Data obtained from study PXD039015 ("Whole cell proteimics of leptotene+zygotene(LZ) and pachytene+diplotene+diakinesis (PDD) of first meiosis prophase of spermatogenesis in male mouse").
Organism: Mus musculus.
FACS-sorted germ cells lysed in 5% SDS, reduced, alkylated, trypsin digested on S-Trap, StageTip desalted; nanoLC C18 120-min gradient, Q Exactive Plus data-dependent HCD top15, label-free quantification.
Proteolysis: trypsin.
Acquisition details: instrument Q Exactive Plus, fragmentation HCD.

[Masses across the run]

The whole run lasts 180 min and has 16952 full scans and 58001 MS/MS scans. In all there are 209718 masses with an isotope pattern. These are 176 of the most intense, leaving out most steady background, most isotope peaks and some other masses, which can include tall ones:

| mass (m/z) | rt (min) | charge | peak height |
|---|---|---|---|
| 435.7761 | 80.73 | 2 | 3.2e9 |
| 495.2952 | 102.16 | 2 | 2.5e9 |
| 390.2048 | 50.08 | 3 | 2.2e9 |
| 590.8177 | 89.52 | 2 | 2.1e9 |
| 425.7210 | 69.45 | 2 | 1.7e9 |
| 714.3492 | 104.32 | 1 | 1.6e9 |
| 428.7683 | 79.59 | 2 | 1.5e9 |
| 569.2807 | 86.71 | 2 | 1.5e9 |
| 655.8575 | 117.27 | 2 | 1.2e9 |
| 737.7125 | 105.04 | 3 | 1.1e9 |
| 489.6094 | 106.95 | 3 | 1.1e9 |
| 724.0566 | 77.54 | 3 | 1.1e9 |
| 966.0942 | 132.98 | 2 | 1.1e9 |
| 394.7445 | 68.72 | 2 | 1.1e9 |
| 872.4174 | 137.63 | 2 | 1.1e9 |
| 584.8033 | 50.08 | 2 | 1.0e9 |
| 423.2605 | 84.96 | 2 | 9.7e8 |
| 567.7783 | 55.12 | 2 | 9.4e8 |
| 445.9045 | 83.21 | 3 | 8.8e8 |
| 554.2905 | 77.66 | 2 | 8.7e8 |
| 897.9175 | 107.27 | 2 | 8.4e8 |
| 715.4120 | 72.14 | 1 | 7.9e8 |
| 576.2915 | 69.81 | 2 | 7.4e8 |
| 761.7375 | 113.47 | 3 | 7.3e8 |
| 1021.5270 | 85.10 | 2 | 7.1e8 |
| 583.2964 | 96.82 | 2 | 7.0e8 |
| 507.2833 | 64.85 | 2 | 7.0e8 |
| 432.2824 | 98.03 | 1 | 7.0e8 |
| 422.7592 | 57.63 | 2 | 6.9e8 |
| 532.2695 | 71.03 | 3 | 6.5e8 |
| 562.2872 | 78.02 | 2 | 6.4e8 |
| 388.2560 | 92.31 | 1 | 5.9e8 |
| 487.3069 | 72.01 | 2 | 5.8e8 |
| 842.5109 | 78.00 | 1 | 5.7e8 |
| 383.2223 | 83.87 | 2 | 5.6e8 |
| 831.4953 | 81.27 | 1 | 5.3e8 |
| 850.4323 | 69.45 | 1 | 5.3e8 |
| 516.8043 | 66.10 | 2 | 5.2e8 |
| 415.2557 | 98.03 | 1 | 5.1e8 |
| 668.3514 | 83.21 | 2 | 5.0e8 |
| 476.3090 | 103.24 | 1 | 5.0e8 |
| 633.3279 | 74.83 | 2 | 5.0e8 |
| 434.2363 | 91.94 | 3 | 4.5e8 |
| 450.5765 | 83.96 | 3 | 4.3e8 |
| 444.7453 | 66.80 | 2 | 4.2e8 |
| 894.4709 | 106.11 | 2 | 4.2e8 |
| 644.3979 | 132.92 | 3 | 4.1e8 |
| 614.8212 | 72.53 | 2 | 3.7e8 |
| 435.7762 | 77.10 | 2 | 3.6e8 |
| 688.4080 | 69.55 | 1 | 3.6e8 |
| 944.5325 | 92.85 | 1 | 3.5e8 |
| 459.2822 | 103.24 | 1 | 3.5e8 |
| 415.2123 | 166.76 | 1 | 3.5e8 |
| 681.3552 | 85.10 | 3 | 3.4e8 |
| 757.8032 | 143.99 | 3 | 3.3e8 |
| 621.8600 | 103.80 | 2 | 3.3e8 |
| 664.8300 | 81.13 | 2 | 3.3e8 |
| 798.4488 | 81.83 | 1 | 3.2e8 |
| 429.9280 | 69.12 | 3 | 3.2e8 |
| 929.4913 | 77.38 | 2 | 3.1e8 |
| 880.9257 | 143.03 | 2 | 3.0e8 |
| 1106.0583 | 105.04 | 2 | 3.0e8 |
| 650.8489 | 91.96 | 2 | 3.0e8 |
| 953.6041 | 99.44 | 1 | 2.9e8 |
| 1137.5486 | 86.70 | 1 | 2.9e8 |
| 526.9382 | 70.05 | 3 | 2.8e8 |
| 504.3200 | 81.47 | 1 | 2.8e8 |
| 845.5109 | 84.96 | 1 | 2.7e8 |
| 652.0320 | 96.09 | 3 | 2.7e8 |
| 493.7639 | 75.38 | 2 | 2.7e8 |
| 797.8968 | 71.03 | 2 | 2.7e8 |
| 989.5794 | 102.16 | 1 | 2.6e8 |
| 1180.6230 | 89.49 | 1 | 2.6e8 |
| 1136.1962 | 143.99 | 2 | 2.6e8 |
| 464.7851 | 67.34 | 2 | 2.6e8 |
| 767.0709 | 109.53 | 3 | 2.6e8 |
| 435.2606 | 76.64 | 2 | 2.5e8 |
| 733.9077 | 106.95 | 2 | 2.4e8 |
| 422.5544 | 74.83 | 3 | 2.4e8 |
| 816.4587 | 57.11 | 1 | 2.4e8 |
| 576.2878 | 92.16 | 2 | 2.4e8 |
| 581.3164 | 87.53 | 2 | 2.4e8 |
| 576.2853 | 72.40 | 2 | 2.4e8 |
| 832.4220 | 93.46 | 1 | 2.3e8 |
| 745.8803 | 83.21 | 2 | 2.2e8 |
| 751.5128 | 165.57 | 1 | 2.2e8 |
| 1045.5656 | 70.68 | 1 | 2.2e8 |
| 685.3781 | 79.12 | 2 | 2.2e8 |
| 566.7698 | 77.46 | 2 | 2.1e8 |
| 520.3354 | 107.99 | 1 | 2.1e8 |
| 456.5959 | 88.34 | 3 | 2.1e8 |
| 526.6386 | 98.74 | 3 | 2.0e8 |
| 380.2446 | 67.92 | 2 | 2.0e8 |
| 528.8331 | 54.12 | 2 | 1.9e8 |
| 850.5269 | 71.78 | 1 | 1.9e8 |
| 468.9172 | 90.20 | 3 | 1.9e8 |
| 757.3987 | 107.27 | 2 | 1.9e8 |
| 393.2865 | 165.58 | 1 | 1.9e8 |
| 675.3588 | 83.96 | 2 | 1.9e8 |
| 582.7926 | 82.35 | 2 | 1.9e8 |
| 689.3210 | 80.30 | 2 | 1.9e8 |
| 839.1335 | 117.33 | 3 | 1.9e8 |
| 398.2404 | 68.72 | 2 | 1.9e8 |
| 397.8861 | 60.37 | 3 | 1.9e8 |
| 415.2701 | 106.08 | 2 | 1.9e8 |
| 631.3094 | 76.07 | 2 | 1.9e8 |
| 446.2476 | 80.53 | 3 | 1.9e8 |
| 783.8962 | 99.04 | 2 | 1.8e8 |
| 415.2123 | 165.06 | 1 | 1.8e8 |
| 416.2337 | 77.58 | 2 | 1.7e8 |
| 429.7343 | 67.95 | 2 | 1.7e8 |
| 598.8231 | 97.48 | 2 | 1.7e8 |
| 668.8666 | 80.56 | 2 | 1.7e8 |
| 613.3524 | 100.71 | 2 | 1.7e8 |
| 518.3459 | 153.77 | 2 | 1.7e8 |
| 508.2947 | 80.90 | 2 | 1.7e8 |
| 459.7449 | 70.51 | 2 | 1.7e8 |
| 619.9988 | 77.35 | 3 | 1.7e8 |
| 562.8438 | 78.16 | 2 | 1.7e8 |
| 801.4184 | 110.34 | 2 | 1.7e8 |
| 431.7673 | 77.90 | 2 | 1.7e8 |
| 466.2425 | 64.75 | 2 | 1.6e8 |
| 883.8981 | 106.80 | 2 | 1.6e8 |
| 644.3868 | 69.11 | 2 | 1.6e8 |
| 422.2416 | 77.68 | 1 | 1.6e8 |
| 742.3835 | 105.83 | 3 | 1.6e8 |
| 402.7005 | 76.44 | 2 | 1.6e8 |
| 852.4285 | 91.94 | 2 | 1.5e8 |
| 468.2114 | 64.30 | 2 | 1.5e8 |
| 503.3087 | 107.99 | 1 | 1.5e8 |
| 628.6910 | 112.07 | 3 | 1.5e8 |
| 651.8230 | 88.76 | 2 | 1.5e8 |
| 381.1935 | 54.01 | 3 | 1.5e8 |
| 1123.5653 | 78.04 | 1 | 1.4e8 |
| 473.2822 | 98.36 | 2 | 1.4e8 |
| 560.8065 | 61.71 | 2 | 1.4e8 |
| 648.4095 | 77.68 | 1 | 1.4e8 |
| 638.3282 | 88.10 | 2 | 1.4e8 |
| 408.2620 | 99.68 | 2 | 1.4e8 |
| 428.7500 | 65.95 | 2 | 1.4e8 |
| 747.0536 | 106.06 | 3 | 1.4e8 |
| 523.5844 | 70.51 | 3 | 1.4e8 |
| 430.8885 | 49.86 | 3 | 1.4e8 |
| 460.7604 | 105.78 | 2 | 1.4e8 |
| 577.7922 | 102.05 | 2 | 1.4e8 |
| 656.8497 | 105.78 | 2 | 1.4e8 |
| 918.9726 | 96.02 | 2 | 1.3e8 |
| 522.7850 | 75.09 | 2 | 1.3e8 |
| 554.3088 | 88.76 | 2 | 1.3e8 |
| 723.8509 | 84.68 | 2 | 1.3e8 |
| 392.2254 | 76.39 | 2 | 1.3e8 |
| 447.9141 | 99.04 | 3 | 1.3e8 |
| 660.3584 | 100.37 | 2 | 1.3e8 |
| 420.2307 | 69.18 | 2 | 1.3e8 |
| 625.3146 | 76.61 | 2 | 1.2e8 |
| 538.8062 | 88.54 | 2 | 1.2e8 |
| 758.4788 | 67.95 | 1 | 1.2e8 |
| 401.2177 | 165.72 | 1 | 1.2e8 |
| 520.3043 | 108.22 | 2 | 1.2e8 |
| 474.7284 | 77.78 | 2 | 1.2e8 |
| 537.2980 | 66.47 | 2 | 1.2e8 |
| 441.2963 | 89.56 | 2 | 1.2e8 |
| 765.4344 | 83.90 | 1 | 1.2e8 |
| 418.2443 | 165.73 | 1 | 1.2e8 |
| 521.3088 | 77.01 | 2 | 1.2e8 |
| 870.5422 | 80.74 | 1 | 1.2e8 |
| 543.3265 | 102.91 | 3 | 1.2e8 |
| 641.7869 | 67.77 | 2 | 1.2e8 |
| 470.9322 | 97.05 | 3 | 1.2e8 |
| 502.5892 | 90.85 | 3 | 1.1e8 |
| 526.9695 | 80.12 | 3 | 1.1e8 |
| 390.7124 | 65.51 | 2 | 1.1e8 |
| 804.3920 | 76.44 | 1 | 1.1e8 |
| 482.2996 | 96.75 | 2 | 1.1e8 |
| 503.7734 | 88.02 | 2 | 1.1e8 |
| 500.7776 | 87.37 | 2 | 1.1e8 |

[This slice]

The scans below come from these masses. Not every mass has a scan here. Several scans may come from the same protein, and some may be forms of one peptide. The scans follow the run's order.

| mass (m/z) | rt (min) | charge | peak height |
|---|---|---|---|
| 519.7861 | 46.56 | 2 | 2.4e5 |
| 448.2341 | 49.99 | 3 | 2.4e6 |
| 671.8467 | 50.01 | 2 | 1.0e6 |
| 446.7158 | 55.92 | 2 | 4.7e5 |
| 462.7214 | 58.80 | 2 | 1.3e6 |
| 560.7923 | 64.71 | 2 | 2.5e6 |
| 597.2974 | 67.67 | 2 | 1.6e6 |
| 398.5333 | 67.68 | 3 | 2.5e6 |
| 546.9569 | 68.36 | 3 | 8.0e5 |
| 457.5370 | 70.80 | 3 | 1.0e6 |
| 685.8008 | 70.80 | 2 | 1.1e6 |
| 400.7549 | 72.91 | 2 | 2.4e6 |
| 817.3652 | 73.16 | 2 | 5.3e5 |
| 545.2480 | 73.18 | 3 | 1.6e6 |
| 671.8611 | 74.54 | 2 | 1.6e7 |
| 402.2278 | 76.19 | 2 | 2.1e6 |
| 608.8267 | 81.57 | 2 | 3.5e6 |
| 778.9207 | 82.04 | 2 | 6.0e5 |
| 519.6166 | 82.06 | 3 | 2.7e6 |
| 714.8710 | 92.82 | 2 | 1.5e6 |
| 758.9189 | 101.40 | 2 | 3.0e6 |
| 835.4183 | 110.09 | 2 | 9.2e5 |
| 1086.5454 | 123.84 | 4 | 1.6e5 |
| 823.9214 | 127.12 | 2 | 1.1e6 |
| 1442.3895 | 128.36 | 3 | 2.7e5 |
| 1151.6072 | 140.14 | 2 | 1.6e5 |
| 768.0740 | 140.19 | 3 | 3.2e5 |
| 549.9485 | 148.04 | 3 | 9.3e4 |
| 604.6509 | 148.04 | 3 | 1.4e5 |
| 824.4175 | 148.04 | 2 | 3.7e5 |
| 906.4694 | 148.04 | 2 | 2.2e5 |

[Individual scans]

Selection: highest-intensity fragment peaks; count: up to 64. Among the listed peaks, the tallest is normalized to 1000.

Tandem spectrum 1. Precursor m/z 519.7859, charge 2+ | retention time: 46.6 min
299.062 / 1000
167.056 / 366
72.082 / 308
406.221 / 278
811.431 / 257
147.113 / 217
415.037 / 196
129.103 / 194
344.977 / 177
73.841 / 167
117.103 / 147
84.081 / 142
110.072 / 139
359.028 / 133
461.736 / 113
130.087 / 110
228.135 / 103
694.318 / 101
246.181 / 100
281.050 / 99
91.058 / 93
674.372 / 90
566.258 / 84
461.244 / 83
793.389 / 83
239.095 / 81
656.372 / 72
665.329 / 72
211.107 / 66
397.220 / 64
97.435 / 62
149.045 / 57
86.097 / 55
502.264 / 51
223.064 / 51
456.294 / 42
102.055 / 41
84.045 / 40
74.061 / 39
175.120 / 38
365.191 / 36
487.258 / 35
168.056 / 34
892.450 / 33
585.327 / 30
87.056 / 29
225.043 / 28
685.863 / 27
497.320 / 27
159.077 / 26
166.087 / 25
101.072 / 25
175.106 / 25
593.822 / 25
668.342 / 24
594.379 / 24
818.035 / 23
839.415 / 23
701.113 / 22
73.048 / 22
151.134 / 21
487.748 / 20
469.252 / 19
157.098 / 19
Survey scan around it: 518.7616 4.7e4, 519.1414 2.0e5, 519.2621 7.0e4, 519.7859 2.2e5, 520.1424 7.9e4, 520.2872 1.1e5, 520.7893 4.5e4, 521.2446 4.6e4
Peptide call: VQHEEAVVK
Reliability: 0.99
Fragment assignments: 72.082 (immonium V) | 406.221 (y7²⁺) | 811.431 (y7) | 147.113 (y1) | 129.103 (y1-H2O) | 84.081 (immonium K-NH3) | 110.072 (immonium H) | 461.736 (y8-NH3²⁺) | 130.087 (y1-NH3) | 228.135 (b2) | 694.318 (b6) | 246.181 (y2) | 674.372 (y6) | 461.244 (y8-H2O²⁺) | 793.389 (b7) | 211.107 (b2-NH3) | 397.220 (y7-H2O²⁺) | 102.055 (immonium E) | 84.045 (immonium E-H2O) | 365.191 (b3) | 892.450 (b8) | 101.072 (immonium Q)

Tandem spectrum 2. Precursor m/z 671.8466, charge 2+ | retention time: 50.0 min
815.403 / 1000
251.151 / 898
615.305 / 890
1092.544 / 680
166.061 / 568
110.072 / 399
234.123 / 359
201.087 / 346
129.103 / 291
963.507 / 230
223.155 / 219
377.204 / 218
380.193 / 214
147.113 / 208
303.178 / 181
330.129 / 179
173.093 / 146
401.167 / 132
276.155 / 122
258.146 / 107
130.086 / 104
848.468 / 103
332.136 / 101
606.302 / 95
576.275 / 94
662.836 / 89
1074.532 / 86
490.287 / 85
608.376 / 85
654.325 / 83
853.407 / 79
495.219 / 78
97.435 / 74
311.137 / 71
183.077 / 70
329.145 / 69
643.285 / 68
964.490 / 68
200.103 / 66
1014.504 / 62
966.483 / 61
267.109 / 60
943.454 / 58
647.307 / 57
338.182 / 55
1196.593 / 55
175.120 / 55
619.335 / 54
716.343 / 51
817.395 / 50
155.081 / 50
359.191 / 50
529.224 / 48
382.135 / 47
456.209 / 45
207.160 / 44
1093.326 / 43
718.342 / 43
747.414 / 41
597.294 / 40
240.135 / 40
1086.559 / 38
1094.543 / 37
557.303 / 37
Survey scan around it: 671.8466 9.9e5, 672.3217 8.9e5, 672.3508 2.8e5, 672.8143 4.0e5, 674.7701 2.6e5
Peptide call: IHEDTKEITEK
Reliability: 0.99
Fragment assignments: 251.151 (b2) | 615.305 (y10²⁺) | 1092.544 (y9) | 110.072 (immonium H) | 129.103 (y1-H2O) | 963.507 (y8) | 223.155 (a2) | 377.204 (y3) | 380.193 (b3) | 147.113 (y1) | 276.155 (y2) | 258.146 (y2-H2O) | 130.086 (y1-NH3) | 848.468 (y7) | 606.302 (y10-H2O²⁺) | 662.836 (precursor-H2O²⁺) | 1074.532 (y9-H2O) | 490.287 (y4) | 853.407 (b7) | 495.219 (b4) | 966.483 (b8) | 267.109 (int. HE) | 1196.593 (b10) | 619.335 (y5) | 359.191 (y3-H2O) | 382.135 (int. HED)
Likely interfering peptide: AEEAQPAAGTDQR (2+), giving 175.120 (y1) | 201.087 (b2) | 303.178 (y2) | 330.129 (b3) | 401.167 (b4) | 529.224 (b5) | 576.275 (y5) | 647.307 (y6) | 815.403 (y8) | 943.454 (y9) | 1014.504 (y10)

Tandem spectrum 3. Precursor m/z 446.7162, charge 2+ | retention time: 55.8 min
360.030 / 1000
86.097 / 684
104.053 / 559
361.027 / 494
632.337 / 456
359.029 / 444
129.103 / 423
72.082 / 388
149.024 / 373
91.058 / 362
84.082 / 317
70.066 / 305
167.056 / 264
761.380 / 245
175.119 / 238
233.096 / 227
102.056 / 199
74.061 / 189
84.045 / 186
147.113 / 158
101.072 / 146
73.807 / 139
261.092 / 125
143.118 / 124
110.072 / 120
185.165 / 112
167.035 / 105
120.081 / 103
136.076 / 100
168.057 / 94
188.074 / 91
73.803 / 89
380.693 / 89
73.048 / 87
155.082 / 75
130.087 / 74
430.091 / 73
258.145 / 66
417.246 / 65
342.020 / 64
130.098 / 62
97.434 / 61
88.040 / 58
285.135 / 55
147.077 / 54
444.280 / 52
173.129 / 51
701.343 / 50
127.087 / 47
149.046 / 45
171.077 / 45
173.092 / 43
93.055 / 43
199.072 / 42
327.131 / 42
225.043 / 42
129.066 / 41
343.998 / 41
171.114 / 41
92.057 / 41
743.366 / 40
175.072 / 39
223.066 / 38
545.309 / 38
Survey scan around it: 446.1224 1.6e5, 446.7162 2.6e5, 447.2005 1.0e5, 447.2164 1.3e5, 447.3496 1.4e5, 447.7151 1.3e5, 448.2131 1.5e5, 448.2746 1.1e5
Peptide call: MESQLER
Reliability: 0.99
Fragment assignments: 86.097 (immonium L/I) | 104.053 (immonium M) | 632.337 (y5) | 761.380 (y6) | 175.119 (y1) | 233.096 (a2) | 102.056 (immonium E) | 84.045 (immonium E-H2O) | 101.072 (immonium Q) | 261.092 (b2) | 417.246 (y3) | 743.366 (y6-H2O) | 545.309 (y4)

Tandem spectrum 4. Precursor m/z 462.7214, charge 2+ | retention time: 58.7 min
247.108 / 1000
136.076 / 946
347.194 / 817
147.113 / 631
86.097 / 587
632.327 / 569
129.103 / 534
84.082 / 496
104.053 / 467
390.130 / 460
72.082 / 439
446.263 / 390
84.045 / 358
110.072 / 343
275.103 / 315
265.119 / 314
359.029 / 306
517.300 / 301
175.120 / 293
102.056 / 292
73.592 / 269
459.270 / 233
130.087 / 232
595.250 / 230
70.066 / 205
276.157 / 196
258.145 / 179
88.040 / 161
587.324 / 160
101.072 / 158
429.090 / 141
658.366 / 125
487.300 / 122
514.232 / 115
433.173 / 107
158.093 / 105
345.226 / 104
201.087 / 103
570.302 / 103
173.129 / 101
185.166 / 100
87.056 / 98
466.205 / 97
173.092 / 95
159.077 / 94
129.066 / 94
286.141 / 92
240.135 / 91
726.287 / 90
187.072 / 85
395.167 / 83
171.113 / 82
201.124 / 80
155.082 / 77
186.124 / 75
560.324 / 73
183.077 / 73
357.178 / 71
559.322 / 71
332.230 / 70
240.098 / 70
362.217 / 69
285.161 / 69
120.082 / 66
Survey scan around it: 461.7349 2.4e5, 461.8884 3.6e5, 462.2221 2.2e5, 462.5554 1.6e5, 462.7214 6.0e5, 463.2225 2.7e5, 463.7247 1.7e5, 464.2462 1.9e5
Peptide call: EYDAVAEK
Reliability: 0.99
Fragment assignments: 136.076 (immonium Y) | 347.194 (y3) | 147.113 (y1) | 632.327 (y6) | 129.103 (y1-H2O) | 84.082 (immonium K-NH3) | 390.130 (b3-H2O) | 72.082 (immonium V) | 446.263 (y4) | 84.045 (immonium E-H2O) | 275.103 (b2-H2O) | 265.119 (a2) | 517.300 (y5) | 102.056 (a1) | 130.087 (y1-NH3) | 276.157 (y2) | 258.145 (y2-H2O) | 88.040 (immonium D) | 201.087 (int. AE) | 173.092 (int. AE-CO) | 159.077 (int. DA-CO) | 286.141 (int. DAV) | 187.072 (int. DA) | 171.113 (int. AV) | 183.077 (int. AE-H2O) | 357.178 (int. DAVA)

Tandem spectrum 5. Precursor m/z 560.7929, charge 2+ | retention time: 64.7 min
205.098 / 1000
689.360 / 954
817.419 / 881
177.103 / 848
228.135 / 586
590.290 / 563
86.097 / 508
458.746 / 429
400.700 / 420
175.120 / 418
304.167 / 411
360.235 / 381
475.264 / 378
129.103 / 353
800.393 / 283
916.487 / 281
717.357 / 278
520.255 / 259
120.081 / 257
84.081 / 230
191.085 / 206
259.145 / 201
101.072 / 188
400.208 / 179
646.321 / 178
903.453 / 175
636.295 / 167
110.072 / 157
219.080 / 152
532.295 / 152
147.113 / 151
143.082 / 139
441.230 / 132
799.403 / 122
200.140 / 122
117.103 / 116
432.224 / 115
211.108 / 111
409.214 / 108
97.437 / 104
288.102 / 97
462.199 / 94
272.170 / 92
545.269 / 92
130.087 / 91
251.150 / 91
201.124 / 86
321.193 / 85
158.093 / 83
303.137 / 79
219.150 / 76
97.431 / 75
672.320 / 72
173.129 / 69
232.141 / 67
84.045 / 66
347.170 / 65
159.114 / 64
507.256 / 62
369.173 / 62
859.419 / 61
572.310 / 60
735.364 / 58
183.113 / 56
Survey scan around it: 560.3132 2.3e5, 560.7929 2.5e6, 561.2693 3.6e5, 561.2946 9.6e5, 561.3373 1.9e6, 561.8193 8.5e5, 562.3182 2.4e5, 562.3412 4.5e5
Peptide call: GFVQVDDGRK
Reliability: 0.99
Fragment assignments: 205.098 (b2) | 689.360 (y6) | 817.419 (y7) | 177.103 (a2) | 228.135 (int. VQ) | 590.290 (y5) | 458.746 (y8²⁺) | 400.700 (y7-NH3²⁺) | 304.167 (b3) | 360.235 (y3) | 475.264 (y4) | 129.103 (y1-H2O) | 800.393 (y7-NH3) | 916.487 (y8) | 120.081 (immonium F) | 84.081 (immonium K-NH3) | 101.072 (immonium Q) | 400.208 (y7-H2O²⁺) | 646.321 (b6) | 147.113 (y1) | 799.403 (y7-H2O) | 200.140 (int. VQ-CO) | 432.224 (b4) | 409.214 (y7²⁺) | 130.087 (y1-NH3) | 84.045 (immonium Q-NH3)

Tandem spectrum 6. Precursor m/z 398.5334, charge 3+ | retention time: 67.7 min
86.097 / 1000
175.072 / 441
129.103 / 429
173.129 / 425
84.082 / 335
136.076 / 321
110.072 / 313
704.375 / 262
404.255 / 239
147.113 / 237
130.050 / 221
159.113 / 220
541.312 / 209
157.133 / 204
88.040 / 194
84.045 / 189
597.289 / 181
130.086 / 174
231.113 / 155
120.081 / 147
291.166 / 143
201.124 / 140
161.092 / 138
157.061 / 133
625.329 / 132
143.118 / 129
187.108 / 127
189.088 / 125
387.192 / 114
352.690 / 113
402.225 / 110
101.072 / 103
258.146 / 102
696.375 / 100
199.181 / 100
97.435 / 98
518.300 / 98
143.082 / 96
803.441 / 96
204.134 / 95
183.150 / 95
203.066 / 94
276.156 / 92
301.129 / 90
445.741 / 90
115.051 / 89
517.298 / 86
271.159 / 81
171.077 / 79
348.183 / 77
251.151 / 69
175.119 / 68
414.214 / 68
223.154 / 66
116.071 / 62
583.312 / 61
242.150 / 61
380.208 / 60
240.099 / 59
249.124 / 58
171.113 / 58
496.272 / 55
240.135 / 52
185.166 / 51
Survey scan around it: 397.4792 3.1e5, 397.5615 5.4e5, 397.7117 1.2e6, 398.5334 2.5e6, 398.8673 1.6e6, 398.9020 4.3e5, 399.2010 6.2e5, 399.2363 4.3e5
Peptide call: DSTSVYHISGK
Reliability: 0.99
Fragment assignments: 86.097 (immonium L/I) | 175.072 (a2) | 129.103 (y1-H2O) | 173.129 (int. IS-CO) | 84.082 (immonium K-NH3) | 136.076 (immonium Y) | 110.072 (immonium H) | 704.375 (y6) | 404.255 (y4) | 147.113 (y1) | 541.312 (y5) | 88.040 (a1) | 130.086 (y1-NH3) | 291.166 (y3) | 201.124 (int. IS) | 161.092 (int. ST-CO) | 187.108 (y2-NH3) | 189.088 (int. ST) | 352.690 (y6²⁺) | 402.225 (y7²⁺) | 258.146 (int. ISG) | 803.441 (y7) | 204.134 (y2) | 203.066 (b2) | 301.129 (int. YH) | 445.741 (y8²⁺) | 271.159 (y5²⁺) | 171.077 (int. ST-H2O) | 251.151 (int. HI) | 414.214 (int. YHI) | 223.154 (int. HI-CO) | 240.135 (int. ISG-H2O)

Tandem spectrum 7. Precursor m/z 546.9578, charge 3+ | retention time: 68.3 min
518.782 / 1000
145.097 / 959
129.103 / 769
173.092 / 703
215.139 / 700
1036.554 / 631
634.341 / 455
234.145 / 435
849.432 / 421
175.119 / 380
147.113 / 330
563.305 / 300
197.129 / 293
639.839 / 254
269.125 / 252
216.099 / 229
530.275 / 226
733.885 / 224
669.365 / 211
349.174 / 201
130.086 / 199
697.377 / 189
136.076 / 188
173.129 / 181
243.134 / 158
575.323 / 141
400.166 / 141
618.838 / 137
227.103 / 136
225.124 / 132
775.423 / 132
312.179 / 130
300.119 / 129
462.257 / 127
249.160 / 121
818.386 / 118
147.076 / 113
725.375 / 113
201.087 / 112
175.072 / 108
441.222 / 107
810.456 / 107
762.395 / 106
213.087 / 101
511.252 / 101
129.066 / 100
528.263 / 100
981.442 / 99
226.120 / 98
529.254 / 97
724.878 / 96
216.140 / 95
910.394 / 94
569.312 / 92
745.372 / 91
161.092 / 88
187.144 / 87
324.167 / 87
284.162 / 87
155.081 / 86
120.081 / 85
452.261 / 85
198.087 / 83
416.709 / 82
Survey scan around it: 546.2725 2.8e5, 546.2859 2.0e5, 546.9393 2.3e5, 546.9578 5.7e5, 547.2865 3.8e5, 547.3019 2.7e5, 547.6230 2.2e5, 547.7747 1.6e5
Peptide call: TAETSLPEIQKEHR
Reliability: 0.99
Fragment assignments: 518.782 (y8²⁺) | 145.097 (a2) | 173.092 (b2) | 1036.554 (y8) | 175.119 (y1) | 733.885 (y12²⁺) | 669.365 (y11²⁺) | 697.377 (y5) | 575.323 (y9²⁺) | 618.838 (y10²⁺) | 312.179 (y2) | 725.375 (y12-NH3²⁺) | 441.222 (y3) | 810.456 (y6) | 724.878 (y12-H2O²⁺) | 569.312 (y4) | 155.081 (b2-H2O)
Likely interfering peptide: ELSQATIDSK (2+), giving 147.113 (y1) | 234.145 (y2) | 243.134 (b2) | 349.174 (y3) | 462.257 (y4) | 563.305 (y5) | 634.341 (y6) | 849.432 (y8)

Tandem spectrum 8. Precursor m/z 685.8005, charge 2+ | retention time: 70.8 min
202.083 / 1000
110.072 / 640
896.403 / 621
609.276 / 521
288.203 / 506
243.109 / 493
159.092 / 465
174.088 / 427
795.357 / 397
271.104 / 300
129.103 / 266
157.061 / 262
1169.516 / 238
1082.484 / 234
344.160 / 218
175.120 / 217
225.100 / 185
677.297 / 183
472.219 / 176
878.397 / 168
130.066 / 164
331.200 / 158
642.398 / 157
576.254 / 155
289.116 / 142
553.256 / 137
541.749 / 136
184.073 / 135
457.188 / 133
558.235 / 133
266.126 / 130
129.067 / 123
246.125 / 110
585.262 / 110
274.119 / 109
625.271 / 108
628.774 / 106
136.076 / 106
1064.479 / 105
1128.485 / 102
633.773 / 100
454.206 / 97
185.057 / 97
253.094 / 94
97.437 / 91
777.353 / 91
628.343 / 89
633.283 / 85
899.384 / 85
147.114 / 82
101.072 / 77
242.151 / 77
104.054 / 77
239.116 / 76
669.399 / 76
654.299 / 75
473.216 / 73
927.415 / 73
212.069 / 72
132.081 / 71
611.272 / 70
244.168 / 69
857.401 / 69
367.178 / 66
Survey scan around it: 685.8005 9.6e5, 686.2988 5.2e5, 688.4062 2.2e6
Peptide call: NSSWTWHQTHS
Reliability: 0.99
Fragment assignments: 202.083 (b2) | 110.072 (immonium H) | 896.403 (y7) | 609.276 (y5) | 243.109 (y2) | 159.092 (immonium W) | 174.088 (a2) | 795.357 (y6) | 271.104 (b3-H2O) | 1169.516 (y9) | 1082.484 (y8) | 344.160 (y3) | 225.100 (y2-H2O) | 472.219 (y4) | 878.397 (y7-H2O) | 576.254 (y9-H2O²⁺) | 289.116 (b3) | 553.256 (int. TWHQ) | 541.749 (y8²⁺) | 184.073 (b2-H2O) | 457.188 (b4-H2O) | 558.235 (b5-H2O) | 266.126 (int. HQ) | 246.125 (int. SW-CO) | 585.262 (y9²⁺) | 274.119 (int. SW) | 628.774 (y10²⁺) | 1064.479 (y8-H2O) | 1128.485 (b9) | 454.206 (y4-H2O) | 185.057 (b2-NH3) | 777.353 (y6-H2O) | 633.283 (b10²⁺) | 899.384 (b7) | 101.072 (immonium Q) | 239.116 (int. TH) | 611.272 (int. WTWH)

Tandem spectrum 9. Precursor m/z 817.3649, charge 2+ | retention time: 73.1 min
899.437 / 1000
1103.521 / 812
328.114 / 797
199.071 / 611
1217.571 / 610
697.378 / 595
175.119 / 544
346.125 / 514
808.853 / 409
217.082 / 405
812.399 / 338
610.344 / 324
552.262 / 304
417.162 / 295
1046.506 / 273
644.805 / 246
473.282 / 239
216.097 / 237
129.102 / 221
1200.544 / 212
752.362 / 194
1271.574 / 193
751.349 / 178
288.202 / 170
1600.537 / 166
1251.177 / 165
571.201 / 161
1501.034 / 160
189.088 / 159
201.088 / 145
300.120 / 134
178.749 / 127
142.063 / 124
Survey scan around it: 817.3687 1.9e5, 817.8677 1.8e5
Peptide call: DTEANGFSDSHNALR
Reliability: 0.99
Fragment assignments: 899.437 (y8) | 1103.521 (y10) | 328.114 (b3-H2O) | 199.071 (b2-H2O) | 1217.571 (y11) | 697.378 (y6) | 175.119 (y1) | 346.125 (b3) | 808.853 (precursor-NH3²⁺) | 217.082 (b2) | 812.399 (y7) | 610.344 (y5) | 552.262 (y10²⁺) | 417.162 (b4) | 1046.506 (y9) | 644.805 (y12²⁺) | 473.282 (y4) | 1200.544 (y11-NH3) | 1271.574 (y12-NH3) | 751.349 (y14-NH3²⁺) | 288.202 (y2) | 571.201 (b6-NH3) | 189.088 (a2) | 201.088 (int. EA)

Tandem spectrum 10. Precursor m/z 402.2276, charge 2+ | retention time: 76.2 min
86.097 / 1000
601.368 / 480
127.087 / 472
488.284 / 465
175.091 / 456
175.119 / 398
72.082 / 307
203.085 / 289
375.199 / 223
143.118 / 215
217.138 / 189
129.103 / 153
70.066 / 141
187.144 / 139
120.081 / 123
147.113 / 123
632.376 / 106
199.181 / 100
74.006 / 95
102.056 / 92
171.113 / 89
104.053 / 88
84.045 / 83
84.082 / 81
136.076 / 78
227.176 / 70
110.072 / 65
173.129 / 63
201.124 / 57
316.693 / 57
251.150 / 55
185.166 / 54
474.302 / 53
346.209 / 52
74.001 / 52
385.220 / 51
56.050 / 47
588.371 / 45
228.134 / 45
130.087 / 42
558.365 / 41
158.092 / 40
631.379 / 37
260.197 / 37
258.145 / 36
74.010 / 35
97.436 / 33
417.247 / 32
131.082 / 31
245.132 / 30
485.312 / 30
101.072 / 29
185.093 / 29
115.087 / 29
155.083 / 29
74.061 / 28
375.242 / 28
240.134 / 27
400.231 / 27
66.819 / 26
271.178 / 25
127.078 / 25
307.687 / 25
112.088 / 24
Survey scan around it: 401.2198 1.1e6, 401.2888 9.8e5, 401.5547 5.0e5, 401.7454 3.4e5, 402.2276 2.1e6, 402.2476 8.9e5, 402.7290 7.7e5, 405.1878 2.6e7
Peptide call: AMILAER
Reliability: 0.98
Fragment assignments: 86.097 (immonium L/I) | 601.368 (y5) | 488.284 (y4) | 175.091 (a2) | 175.119 (y1) | 203.085 (b2) | 375.199 (y3) | 217.138 (int. MI-CO) | 199.181 (int. IL-CO) | 102.056 (immonium E) | 104.053 (immonium M) | 84.045 (immonium E-H2O) | 227.176 (int. IL) | 158.092 (y1-NH3) | 245.132 (int. MI) | 112.088 (immonium R-NH3)

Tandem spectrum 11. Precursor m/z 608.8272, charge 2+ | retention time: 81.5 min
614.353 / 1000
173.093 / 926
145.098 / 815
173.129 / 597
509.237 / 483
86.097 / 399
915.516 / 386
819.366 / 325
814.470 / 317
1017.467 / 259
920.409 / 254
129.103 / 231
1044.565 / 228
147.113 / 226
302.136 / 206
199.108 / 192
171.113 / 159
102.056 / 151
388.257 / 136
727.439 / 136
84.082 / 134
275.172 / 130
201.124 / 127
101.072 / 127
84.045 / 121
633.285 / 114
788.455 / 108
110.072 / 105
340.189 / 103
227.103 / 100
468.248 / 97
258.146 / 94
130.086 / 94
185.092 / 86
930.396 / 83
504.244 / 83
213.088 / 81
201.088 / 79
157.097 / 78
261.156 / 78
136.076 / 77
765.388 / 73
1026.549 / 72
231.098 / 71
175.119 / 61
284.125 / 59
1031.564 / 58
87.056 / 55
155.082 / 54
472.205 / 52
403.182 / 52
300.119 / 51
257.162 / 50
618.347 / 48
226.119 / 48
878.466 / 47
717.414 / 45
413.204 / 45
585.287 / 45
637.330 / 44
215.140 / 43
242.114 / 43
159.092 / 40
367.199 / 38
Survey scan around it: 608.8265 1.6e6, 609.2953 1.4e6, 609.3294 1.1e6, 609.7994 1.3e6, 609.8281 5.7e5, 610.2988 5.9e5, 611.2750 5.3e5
Compared with scan 7, the neutral mass is about 422.21 Da lighter. Shared peaks include scan 7's b2. Moved by the same mass: scan 7's y5 to 275.172 (y2 here), y8 to 614.353 (y5 here).
Peptide call: TAETSLPEIQK
Reliability: 0.99
Fragment assignments: 614.353 (y5) | 173.093 (b2) | 145.098 (a2) | 173.129 (int. SL-CO) | 86.097 (immonium L/I) | 915.516 (y8) | 814.470 (y7) | 129.103 (y1-H2O) | 1044.565 (y9) | 147.113 (y1) | 302.136 (b3) | 199.108 (int. PE-CO) | 102.056 (immonium E) | 388.257 (y3) | 727.439 (y6) | 84.082 (immonium K-NH3) | 275.172 (y2) | 201.124 (int. SL) | 101.072 (immonium Q) | 84.045 (immonium E-H2O) | 340.189 (int. LPE) | 227.103 (int. PE) | 468.248 (int. PEIQ) | 258.146 (y2-NH3) | 130.086 (y1-NH3) | 213.088 (int. ET-H2O) | 201.088 (int. AE) | 1026.549 (y9-H2O) | 231.098 (int. ET) | 284.125 (b3-H2O) | 155.082 (b2-H2O) | 472.205 (b5-H2O) | 403.182 (b4) | 257.162 (y2-H2O) | 585.287 (b6-H2O)

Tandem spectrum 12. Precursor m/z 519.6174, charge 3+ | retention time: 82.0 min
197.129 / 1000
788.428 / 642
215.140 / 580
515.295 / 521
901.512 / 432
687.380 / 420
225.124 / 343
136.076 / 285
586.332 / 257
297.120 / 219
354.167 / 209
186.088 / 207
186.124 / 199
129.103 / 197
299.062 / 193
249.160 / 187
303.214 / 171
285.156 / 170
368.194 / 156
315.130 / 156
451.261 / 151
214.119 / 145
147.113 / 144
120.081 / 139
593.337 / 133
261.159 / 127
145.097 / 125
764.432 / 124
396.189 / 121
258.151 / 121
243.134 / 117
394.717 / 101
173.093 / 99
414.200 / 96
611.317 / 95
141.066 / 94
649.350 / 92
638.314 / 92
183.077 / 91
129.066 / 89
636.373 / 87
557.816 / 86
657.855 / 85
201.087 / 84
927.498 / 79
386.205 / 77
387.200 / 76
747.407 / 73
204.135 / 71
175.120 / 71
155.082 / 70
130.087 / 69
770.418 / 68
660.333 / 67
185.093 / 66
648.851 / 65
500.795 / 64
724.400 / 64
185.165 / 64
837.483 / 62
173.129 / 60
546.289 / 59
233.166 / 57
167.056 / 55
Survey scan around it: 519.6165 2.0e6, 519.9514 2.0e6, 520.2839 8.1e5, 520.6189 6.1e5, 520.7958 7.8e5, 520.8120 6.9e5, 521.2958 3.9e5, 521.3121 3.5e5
Peptide call: ELEANVLTTAPDRK
Reliability: 0.99
Fragment assignments: 788.428 (y7) | 215.140 (a2) | 515.295 (y4) | 901.512 (y8) | 687.380 (y6) | 225.124 (b2-H2O) | 586.332 (y5) | 297.120 (int. EAN-H2O) | 354.167 (b3-H2O) | 186.088 (int. AN) | 186.124 (int. NV-CO) | 129.103 (y1-H2O) | 303.214 (y2) | 285.156 (y5-NH3²⁺) | 315.130 (int. EAN) | 451.261 (y8²⁺) | 214.119 (int. NV) | 147.113 (y1) | 593.337 (y11²⁺) | 145.097 (int. TA-CO) | 258.151 (y4²⁺) | 243.134 (b2) | 394.717 (y7²⁺) | 173.093 (int. TA) | 414.200 (int. EANV) | 649.350 (y12-H2O²⁺ isotope) | 638.314 (b6-H2O) | 183.077 (int. EA-H2O) | 557.816 (y10²⁺) | 657.855 (y12²⁺) | 201.087 (int. EA) | 386.205 (y7-NH3²⁺) | 155.082 (int. TA-H2O) | 130.087 (y1-NH3) | 770.418 (y7-H2O) | 648.851 (y12-H2O²⁺) | 500.795 (y9²⁺)

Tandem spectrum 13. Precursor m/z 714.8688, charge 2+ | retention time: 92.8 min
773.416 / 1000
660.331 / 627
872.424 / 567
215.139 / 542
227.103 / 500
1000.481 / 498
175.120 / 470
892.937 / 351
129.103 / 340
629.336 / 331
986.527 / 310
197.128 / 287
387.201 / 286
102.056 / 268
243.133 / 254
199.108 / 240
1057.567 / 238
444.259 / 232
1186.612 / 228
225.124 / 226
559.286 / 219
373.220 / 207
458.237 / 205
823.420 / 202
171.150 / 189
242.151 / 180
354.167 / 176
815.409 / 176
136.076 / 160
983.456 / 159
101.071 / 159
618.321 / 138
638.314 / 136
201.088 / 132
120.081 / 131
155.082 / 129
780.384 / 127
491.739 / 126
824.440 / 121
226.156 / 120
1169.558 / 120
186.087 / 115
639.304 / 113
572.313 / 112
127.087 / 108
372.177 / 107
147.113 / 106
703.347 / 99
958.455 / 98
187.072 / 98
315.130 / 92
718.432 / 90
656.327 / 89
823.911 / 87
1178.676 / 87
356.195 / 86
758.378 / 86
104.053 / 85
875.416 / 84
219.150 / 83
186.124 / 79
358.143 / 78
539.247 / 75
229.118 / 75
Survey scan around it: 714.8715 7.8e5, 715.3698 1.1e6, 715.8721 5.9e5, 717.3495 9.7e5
Compared with scan 12, the neutral mass is about 128.11 Da lighter. The peaks in common include scan 12's b2. Shifted by that mass: that scan's y5 to 458.237 (y4 here), y6 to 559.286 (y5 here), y7 to 660.331 (y6 here), y8 to 773.416 (y7 here).
Peptide call: ELEANVLTTAPDR
Reliability: 0.90
Fragment assignments: 773.416 (y7) | 660.331 (y6) | 215.139 (a2) | 175.120 (y1) | 986.527 (y9) | 387.201 (y3) | 102.056 (a1) | 243.133 (b2) | 1057.567 (y10) | 1186.612 (y11) | 225.124 (b2-H2O) | 559.286 (y5) | 458.237 (y4) | 354.167 (b3-H2O) | 638.314 (b6-H2O) | 201.088 (int. EA) | 186.087 (int. AN) | 639.304 (b6-NH3) | 372.177 (b3) | 315.130 (int. EAN) | 656.327 (b6) | 539.247 (b5-H2O)

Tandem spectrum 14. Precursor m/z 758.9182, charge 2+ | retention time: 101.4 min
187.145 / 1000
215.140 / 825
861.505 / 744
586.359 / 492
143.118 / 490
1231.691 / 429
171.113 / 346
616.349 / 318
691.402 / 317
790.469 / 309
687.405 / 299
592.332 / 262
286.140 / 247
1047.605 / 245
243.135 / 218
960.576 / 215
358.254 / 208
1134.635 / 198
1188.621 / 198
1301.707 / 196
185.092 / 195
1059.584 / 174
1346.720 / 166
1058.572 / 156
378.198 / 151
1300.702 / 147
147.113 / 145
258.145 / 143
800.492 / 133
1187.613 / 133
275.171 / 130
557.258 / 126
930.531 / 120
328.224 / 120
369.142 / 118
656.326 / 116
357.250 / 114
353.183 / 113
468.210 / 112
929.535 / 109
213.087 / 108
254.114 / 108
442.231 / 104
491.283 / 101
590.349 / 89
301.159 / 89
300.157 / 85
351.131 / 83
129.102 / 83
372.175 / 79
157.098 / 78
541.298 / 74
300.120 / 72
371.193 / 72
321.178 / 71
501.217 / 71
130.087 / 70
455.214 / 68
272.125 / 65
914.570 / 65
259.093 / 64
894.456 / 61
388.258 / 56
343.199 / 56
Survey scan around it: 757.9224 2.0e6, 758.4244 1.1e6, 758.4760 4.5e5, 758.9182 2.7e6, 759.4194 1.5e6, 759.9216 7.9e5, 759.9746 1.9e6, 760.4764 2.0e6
Peptide call: AVDPSSVAVVTLGSSK
Reliability: 0.99
Fragment assignments: 187.145 (int. TL-CO) | 215.140 (int. TL) | 861.505 (y9) | 143.118 (a2) | 1231.691 (y13) | 171.113 (b2) | 616.349 (y13²⁺) | 691.402 (y7) | 790.469 (y8) | 592.332 (y6) | 286.140 (b3) | 1047.605 (y11) | 960.576 (y10) | 1134.635 (y12) | 185.092 (int. PS) | 1346.720 (y14) | 378.198 (y4) | 147.113 (y1) | 258.145 (a3) | 557.258 (b6) | 656.326 (b7) | 213.087 (int. DP) | 254.114 (int. PSS-H2O) | 442.231 (int. PSSVA) | 491.283 (y5) | 129.102 (y1-H2O) | 157.098 (int. PS-CO) | 541.298 (int. PSSVAV) | 300.120 (int. DPS) | 371.193 (int. PSSV) | 321.178 (y3) | 130.087 (y1-NH3) | 272.125 (int. PSS)

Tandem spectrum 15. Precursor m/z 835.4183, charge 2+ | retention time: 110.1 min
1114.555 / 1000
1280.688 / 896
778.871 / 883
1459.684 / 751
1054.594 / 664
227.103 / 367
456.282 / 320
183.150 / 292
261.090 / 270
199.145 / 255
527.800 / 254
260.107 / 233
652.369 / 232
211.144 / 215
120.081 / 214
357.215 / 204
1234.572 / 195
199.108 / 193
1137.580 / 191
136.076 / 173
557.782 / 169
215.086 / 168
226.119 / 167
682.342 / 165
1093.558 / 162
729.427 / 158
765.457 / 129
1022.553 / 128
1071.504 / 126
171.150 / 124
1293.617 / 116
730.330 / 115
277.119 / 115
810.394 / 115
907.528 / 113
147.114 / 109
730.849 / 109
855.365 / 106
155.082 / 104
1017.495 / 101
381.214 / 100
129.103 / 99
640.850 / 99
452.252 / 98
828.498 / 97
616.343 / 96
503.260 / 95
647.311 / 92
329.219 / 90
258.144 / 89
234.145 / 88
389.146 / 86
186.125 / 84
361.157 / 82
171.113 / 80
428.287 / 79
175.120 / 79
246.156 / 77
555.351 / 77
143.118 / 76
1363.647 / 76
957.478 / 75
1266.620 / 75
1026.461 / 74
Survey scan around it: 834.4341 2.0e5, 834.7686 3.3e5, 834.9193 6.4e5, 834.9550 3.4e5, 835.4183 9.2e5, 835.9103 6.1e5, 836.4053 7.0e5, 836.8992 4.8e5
Peptide call: LPPQYNFAMNVYGR
Reliability: 0.95
Fragment assignments: 778.871 (y13²⁺) | 1459.684 (y12) | 183.150 (a2) | 211.144 (b2) | 120.081 (immonium F) | 1234.572 (y10) | 136.076 (immonium Y) | 1071.504 (y9) | 810.394 (y7) | 175.120 (y1)
Likely interfering peptide: GAMEPEPEVLLQEAR (2+), giving 246.156 (y2) | 260.107 (b3) | 503.260 (y4) | 616.343 (y5) | 729.427 (y6) | 828.498 (y7) | 1054.594 (y9) | 1280.688 (y11)

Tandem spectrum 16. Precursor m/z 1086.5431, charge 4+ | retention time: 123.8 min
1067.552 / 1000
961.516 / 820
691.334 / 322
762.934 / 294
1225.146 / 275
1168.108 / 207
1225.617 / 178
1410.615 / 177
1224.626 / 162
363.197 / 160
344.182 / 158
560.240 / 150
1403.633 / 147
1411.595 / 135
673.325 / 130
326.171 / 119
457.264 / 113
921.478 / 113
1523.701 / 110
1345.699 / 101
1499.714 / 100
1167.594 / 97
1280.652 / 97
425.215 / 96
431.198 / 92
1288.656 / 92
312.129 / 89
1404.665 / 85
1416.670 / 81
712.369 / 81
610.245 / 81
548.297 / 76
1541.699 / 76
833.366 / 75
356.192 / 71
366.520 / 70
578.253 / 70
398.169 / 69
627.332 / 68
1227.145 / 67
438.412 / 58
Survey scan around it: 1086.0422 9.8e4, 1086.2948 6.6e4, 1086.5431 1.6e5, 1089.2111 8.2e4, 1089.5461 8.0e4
Peptide call: ITELSM(ox)PSDQYELQLQNSIPDPQGDPARPVAILTQDTSR via the M+3 peak
Reliability: 0.75
Next best: ITELSM(ox)PSDQYELQ(deam)LQNSIPDPQGDPARPVAILTQDTSR via the M+2 peak (0.05)
Either deamidation, or the instrument picked a heavier isotope.
Fragment assignments for the leading candidate: 1067.552 (y20²⁺) | 961.516 (y18²⁺) | 691.334 (b6) | 762.934 (y14²⁺) | 1410.615 (b12) | 1224.626 (y23²⁺) | 363.197 (y3) | 344.182 (b3) | 673.325 (b6-H2O) | 326.171 (b3-H2O) | 457.264 (b4) | 1523.701 (b13) | 1167.594 (y22²⁺) | 1288.656 (y24²⁺) | 610.245 (int. PDPQGD) | 356.192 (int. LQN) | 398.169 (int. DPQG) | 627.332 (b6-CH4SO)

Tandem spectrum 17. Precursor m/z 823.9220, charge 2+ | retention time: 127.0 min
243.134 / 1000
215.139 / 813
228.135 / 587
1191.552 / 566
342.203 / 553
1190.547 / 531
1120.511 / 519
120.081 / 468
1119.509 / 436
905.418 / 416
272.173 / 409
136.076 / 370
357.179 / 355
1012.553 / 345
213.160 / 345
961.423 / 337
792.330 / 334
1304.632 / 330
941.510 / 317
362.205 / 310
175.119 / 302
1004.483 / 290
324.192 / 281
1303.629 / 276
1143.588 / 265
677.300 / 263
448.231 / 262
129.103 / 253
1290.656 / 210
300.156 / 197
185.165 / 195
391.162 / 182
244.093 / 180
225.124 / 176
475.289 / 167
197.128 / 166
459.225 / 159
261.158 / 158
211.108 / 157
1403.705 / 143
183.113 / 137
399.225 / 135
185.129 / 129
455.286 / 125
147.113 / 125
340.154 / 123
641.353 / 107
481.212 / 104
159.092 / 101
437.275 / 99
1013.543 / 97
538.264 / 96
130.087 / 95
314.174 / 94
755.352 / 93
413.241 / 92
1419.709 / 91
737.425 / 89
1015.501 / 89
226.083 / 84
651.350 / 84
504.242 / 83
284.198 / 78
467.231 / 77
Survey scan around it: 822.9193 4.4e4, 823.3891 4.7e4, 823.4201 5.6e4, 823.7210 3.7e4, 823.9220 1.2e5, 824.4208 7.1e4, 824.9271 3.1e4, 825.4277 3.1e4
Peptide call: LNEFMAGFYVITNK
Reliability: 0.99
Fragment assignments: 228.135 (b2) | 120.081 (immonium F) | 136.076 (immonium Y) | 357.179 (b3) | 1012.553 (y9) | 941.510 (y8) | 362.205 (y3) | 1143.588 (y10) | 129.103 (y1-H2O) | 1290.656 (y11) | 391.162 (int. NEF) | 475.289 (y4) | 261.158 (y2) | 211.108 (b2-NH3) | 147.113 (y1) | 340.154 (b3-NH3) | 130.087 (y1-NH3) | 1419.709 (y12) | 737.425 (y6) | 504.242 (b4) | 467.231 (int. GFYV)

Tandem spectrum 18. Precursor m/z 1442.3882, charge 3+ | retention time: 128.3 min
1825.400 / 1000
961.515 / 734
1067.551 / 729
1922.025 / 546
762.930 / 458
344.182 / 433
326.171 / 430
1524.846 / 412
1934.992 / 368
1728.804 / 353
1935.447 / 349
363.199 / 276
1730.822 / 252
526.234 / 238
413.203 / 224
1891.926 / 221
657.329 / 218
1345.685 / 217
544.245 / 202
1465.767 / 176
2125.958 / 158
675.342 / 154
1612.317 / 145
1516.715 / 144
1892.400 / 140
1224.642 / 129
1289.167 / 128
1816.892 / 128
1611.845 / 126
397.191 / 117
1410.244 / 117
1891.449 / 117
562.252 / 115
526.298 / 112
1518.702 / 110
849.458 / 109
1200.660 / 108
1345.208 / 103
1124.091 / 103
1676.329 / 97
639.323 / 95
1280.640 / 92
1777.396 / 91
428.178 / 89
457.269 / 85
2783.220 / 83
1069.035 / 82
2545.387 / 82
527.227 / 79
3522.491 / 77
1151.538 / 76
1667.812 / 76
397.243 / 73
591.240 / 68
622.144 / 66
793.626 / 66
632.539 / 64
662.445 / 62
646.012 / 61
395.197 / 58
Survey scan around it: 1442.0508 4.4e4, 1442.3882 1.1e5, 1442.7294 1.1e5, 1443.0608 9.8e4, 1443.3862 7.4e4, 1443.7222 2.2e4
Peptide call: ITELSMPSDQYELQLQNSIPDPQGDPARPVAILTQDTSR via the M+1 peak
Reliability: 0.80
Next best: ITELSMPSDQYELQLQ(deam)NSIPDPQGDPARPVAILTQDTSR (0.05)
Either deamidation, or the instrument picked a heavier isotope.
Fragment assignments for the leading candidate: 1825.400 (y33²⁺) | 961.515 (y18²⁺) | 1067.551 (y20²⁺) | 1922.025 (y18) | 762.930 (y14²⁺) | 344.182 (b3) | 326.171 (b3-H2O) | 1524.846 (y14) | 363.199 (y3) | 1730.822 (b15-H2O) | 413.203 (int. SIPD) | 657.329 (b6-H2O) | 1465.767 (y27²⁺) | 675.342 (b6) | 1224.642 (y23²⁺) | 1816.892 (y33-NH3²⁺) | 1611.845 (y29²⁺) | 1200.660 (y11) | 1345.208 (y25²⁺) | 1124.091 (y21²⁺) | 428.178 (int. PSDQ) | 457.269 (b4) | 2783.220 (b25-NH3) | 591.240 (int. PSDQY)

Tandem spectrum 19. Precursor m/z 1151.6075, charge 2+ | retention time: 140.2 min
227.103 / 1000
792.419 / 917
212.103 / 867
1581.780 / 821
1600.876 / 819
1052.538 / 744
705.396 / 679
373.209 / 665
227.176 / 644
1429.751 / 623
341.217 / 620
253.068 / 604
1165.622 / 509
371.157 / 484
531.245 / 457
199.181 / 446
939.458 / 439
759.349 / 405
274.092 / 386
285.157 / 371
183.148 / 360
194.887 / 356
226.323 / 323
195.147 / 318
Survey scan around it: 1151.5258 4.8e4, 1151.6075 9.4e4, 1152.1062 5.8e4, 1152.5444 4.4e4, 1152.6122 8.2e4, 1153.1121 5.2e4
Peptide call: LLNPEIEAEQILM(ox)SPNSFIK
Reliability: 0.90
Fragment assignments: 792.419 (y7) | 1052.538 (y9) | 705.396 (y6) | 227.176 (b2) | 341.217 (b3) | 1165.622 (y10) | 199.181 (a2) | 939.458 (y8)

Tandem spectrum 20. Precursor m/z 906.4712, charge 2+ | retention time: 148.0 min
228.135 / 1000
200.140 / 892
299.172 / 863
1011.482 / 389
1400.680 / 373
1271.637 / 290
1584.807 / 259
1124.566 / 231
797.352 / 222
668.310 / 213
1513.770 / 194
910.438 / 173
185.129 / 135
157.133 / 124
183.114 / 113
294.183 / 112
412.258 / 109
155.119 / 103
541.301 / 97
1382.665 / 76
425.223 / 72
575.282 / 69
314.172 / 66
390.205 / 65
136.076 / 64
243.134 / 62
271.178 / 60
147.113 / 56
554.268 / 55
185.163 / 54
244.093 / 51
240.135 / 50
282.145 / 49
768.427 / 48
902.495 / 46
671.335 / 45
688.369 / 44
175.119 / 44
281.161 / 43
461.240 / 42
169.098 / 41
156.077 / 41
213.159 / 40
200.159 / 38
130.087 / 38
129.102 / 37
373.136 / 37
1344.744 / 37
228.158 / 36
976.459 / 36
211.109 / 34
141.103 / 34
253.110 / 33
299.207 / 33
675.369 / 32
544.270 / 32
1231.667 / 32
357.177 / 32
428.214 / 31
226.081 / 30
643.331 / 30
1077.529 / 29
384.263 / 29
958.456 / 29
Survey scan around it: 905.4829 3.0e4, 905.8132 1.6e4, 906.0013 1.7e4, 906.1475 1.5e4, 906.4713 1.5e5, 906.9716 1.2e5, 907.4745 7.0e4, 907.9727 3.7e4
Peptide call: NIAIEFLTLENEMFK
Reliability: 0.99
Fragment assignments: 228.135 (b2) | 200.140 (a2) | 299.172 (b3) | 1011.482 (y8) | 1400.680 (y11) | 1271.637 (y10) | 1584.807 (y13) | 1124.566 (y9) | 797.352 (y6) | 668.310 (y5) | 1513.770 (y12) | 910.438 (y7) | 185.129 (int. IA) | 157.133 (int. IA-CO) | 294.183 (y2) | 412.258 (b4) | 541.301 (b5) | 1382.665 (y11-H2O) | 425.223 (y3) | 314.172 (int. AIE) | 390.205 (int. IEF) | 243.134 (int. IE) | 271.178 (a3) | 147.113 (y1) | 554.268 (y4) | 244.093 (int. EN) | 282.145 (b3-NH3) | 902.495 (b8) | 671.335 (b6-NH3) | 688.369 (b6) | 281.161 (b3-H2O) | 461.240 (int. AIEF) | 130.087 (y1-NH3) | 129.102 (y1-H2O) | 373.136 (int. ENE) | 211.109 (b2-NH3) | 357.177 (int. LEN) | 226.081 (int. EN-H2O) | 384.263 (a4)

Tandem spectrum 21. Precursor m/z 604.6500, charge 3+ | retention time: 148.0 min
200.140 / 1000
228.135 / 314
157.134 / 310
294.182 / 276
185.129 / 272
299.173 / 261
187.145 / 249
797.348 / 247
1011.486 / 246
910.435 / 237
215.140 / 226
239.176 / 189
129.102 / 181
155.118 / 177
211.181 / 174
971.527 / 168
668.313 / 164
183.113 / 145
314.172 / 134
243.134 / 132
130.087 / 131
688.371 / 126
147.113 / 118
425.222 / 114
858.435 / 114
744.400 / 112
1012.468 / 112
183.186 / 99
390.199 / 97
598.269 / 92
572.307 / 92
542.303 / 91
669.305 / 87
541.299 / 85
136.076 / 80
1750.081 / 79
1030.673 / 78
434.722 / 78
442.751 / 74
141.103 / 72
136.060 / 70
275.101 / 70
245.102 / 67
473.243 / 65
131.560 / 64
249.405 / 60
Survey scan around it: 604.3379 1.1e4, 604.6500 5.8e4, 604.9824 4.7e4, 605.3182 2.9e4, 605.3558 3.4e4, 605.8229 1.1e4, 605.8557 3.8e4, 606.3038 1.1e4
The same neutral mass as scan 20, in a different charge state and at about the same time. Shared peaks include scan 20's b6, y1, y2, y3, y5, y6, y7 and y8.
Peptide call: NIAIEFLTLENEMFK
Reliability: 0.99
Fragment assignments: 200.140 (a2) | 228.135 (b2) | 157.134 (int. IA-CO) | 294.182 (y2) | 185.129 (int. IA) | 299.173 (b3) | 187.145 (int. LT-CO) | 797.348 (y6) | 1011.486 (y8) | 910.435 (y7) | 215.140 (int. LT) | 129.102 (y1-H2O) | 668.313 (y5) | 314.172 (int. AIE) | 243.134 (int. IE) | 130.087 (y1-NH3) | 688.371 (b6) | 147.113 (y1) | 425.222 (y3) | 541.299 (b5)

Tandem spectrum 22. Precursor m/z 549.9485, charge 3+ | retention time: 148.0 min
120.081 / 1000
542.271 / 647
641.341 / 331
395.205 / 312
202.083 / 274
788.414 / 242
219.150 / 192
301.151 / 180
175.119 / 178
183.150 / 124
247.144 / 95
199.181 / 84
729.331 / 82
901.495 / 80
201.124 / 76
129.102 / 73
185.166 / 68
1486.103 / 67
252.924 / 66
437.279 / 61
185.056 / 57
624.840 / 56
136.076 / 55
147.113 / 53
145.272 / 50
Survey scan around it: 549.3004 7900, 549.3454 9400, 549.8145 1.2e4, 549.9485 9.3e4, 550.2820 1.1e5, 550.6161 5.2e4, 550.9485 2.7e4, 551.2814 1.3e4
Peptide call: SNVIDSMLFVFGYR
Reliability: 0.99
Fragment assignments: 120.081 (immonium F) | 542.271 (y4) | 641.341 (y5) | 395.205 (y3) | 202.083 (b2) | 788.414 (y6) | 219.150 (int. FV-CO) | 301.151 (b3) | 175.119 (y1) | 247.144 (int. FV) | 729.331 (b7-H2O) | 901.495 (y7) | 185.056 (b2-NH3) | 136.076 (immonium Y)

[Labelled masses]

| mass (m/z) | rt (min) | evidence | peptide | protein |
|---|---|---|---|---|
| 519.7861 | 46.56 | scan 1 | VQHEEAVVK | Smc4 |
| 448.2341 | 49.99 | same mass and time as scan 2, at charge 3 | IHEDTKEITEK | Smc4 |
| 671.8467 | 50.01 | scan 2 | IHEDTKEITEK | Smc4 |
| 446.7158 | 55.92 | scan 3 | MESQLER | Smc4 |
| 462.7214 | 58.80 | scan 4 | EYDAVAEK | Smc4 |
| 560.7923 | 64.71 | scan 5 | GFVQVDDGRK | Rars1 |
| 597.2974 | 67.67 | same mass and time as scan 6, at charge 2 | DSTSVYHISGK | Smc4 |
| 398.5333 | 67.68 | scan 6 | DSTSVYHISGK | Smc4 |
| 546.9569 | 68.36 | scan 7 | TAETSLPEIQKEHR | Smc4 |
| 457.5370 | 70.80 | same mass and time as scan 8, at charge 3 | NSSWTWHQTHS | Dmrtc1c2 |
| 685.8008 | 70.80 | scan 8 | NSSWTWHQTHS | Dmrtc1c2 |
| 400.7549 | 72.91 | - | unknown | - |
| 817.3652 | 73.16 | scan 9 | DTEANGFSDSHNALR | Nup210 |
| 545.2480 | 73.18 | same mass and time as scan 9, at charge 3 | DTEANGFSDSHNALR | Nup210 |
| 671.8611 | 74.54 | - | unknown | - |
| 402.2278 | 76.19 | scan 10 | AMILAER | Mrps34 |
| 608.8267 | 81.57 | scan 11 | TAETSLPEIQK | Smc4 |
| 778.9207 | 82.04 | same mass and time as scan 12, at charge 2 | ELEANVLTTAPDRK | Smc4 |
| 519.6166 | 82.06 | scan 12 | ELEANVLTTAPDRK | Smc4 |
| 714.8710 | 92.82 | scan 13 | ELEANVLTTAPDR | Smc4 |
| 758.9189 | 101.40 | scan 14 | AVDPSSVAVVTLGSSK | Nup210 |
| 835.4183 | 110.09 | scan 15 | LPPQYNFAMNVYGR | Nup210 |
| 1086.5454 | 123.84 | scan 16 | ITELSM(ox)PSDQYELQLQNSIPDPQGDPARPVAILTQDTSR via the M+3 peak (uncertain) | Nup210, if the peptide is right |
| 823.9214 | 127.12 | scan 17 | LNEFMAGFYVITNK | Smc4 |
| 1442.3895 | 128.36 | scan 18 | ITELSMPSDQYELQLQNSIPDPQGDPARPVAILTQDTSR via the M+1 peak (uncertain) | Nup210 |
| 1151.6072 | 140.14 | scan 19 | LLNPEIEAEQILM(ox)SPNSFIK | Nup210 |
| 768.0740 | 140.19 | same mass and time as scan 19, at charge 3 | LLNPEIEAEQILM(ox)SPNSFIK | Nup210 |
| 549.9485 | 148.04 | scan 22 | SNVIDSMLFVFGYR | Smc4 |
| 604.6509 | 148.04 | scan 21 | NIAIEFLTLENEMFK | Smc4 |
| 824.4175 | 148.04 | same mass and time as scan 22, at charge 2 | SNVIDSMLFVFGYR | Smc4 |
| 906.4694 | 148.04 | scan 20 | NIAIEFLTLENEMFK | Smc4 |

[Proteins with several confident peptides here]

- Scans 1, 2, 3, 4, 6, 7, 11, 12, 13, 17, 20, 21 and 22: 12 peptides of Structural maintenance of chromosomes protein 4 (Smc4, Q8CG47). These scans cover residues 118-131, 190-200, 301-315, 342-352, 777-783, 796-804, 839-852, 867-874, 976-989 and 1130-1143 of its 1286 residues.
- Scans 9, 14, 15, 18 and 19: 5 peptides of Nuclear pore membrane glycoprotein 210 (Nup210, Q9QY81). These scans cover residues 164-178, 271-309, 645-660, 1233-1246 and 1288-1307 of its 1886 residues. Scan 16 may belong here too.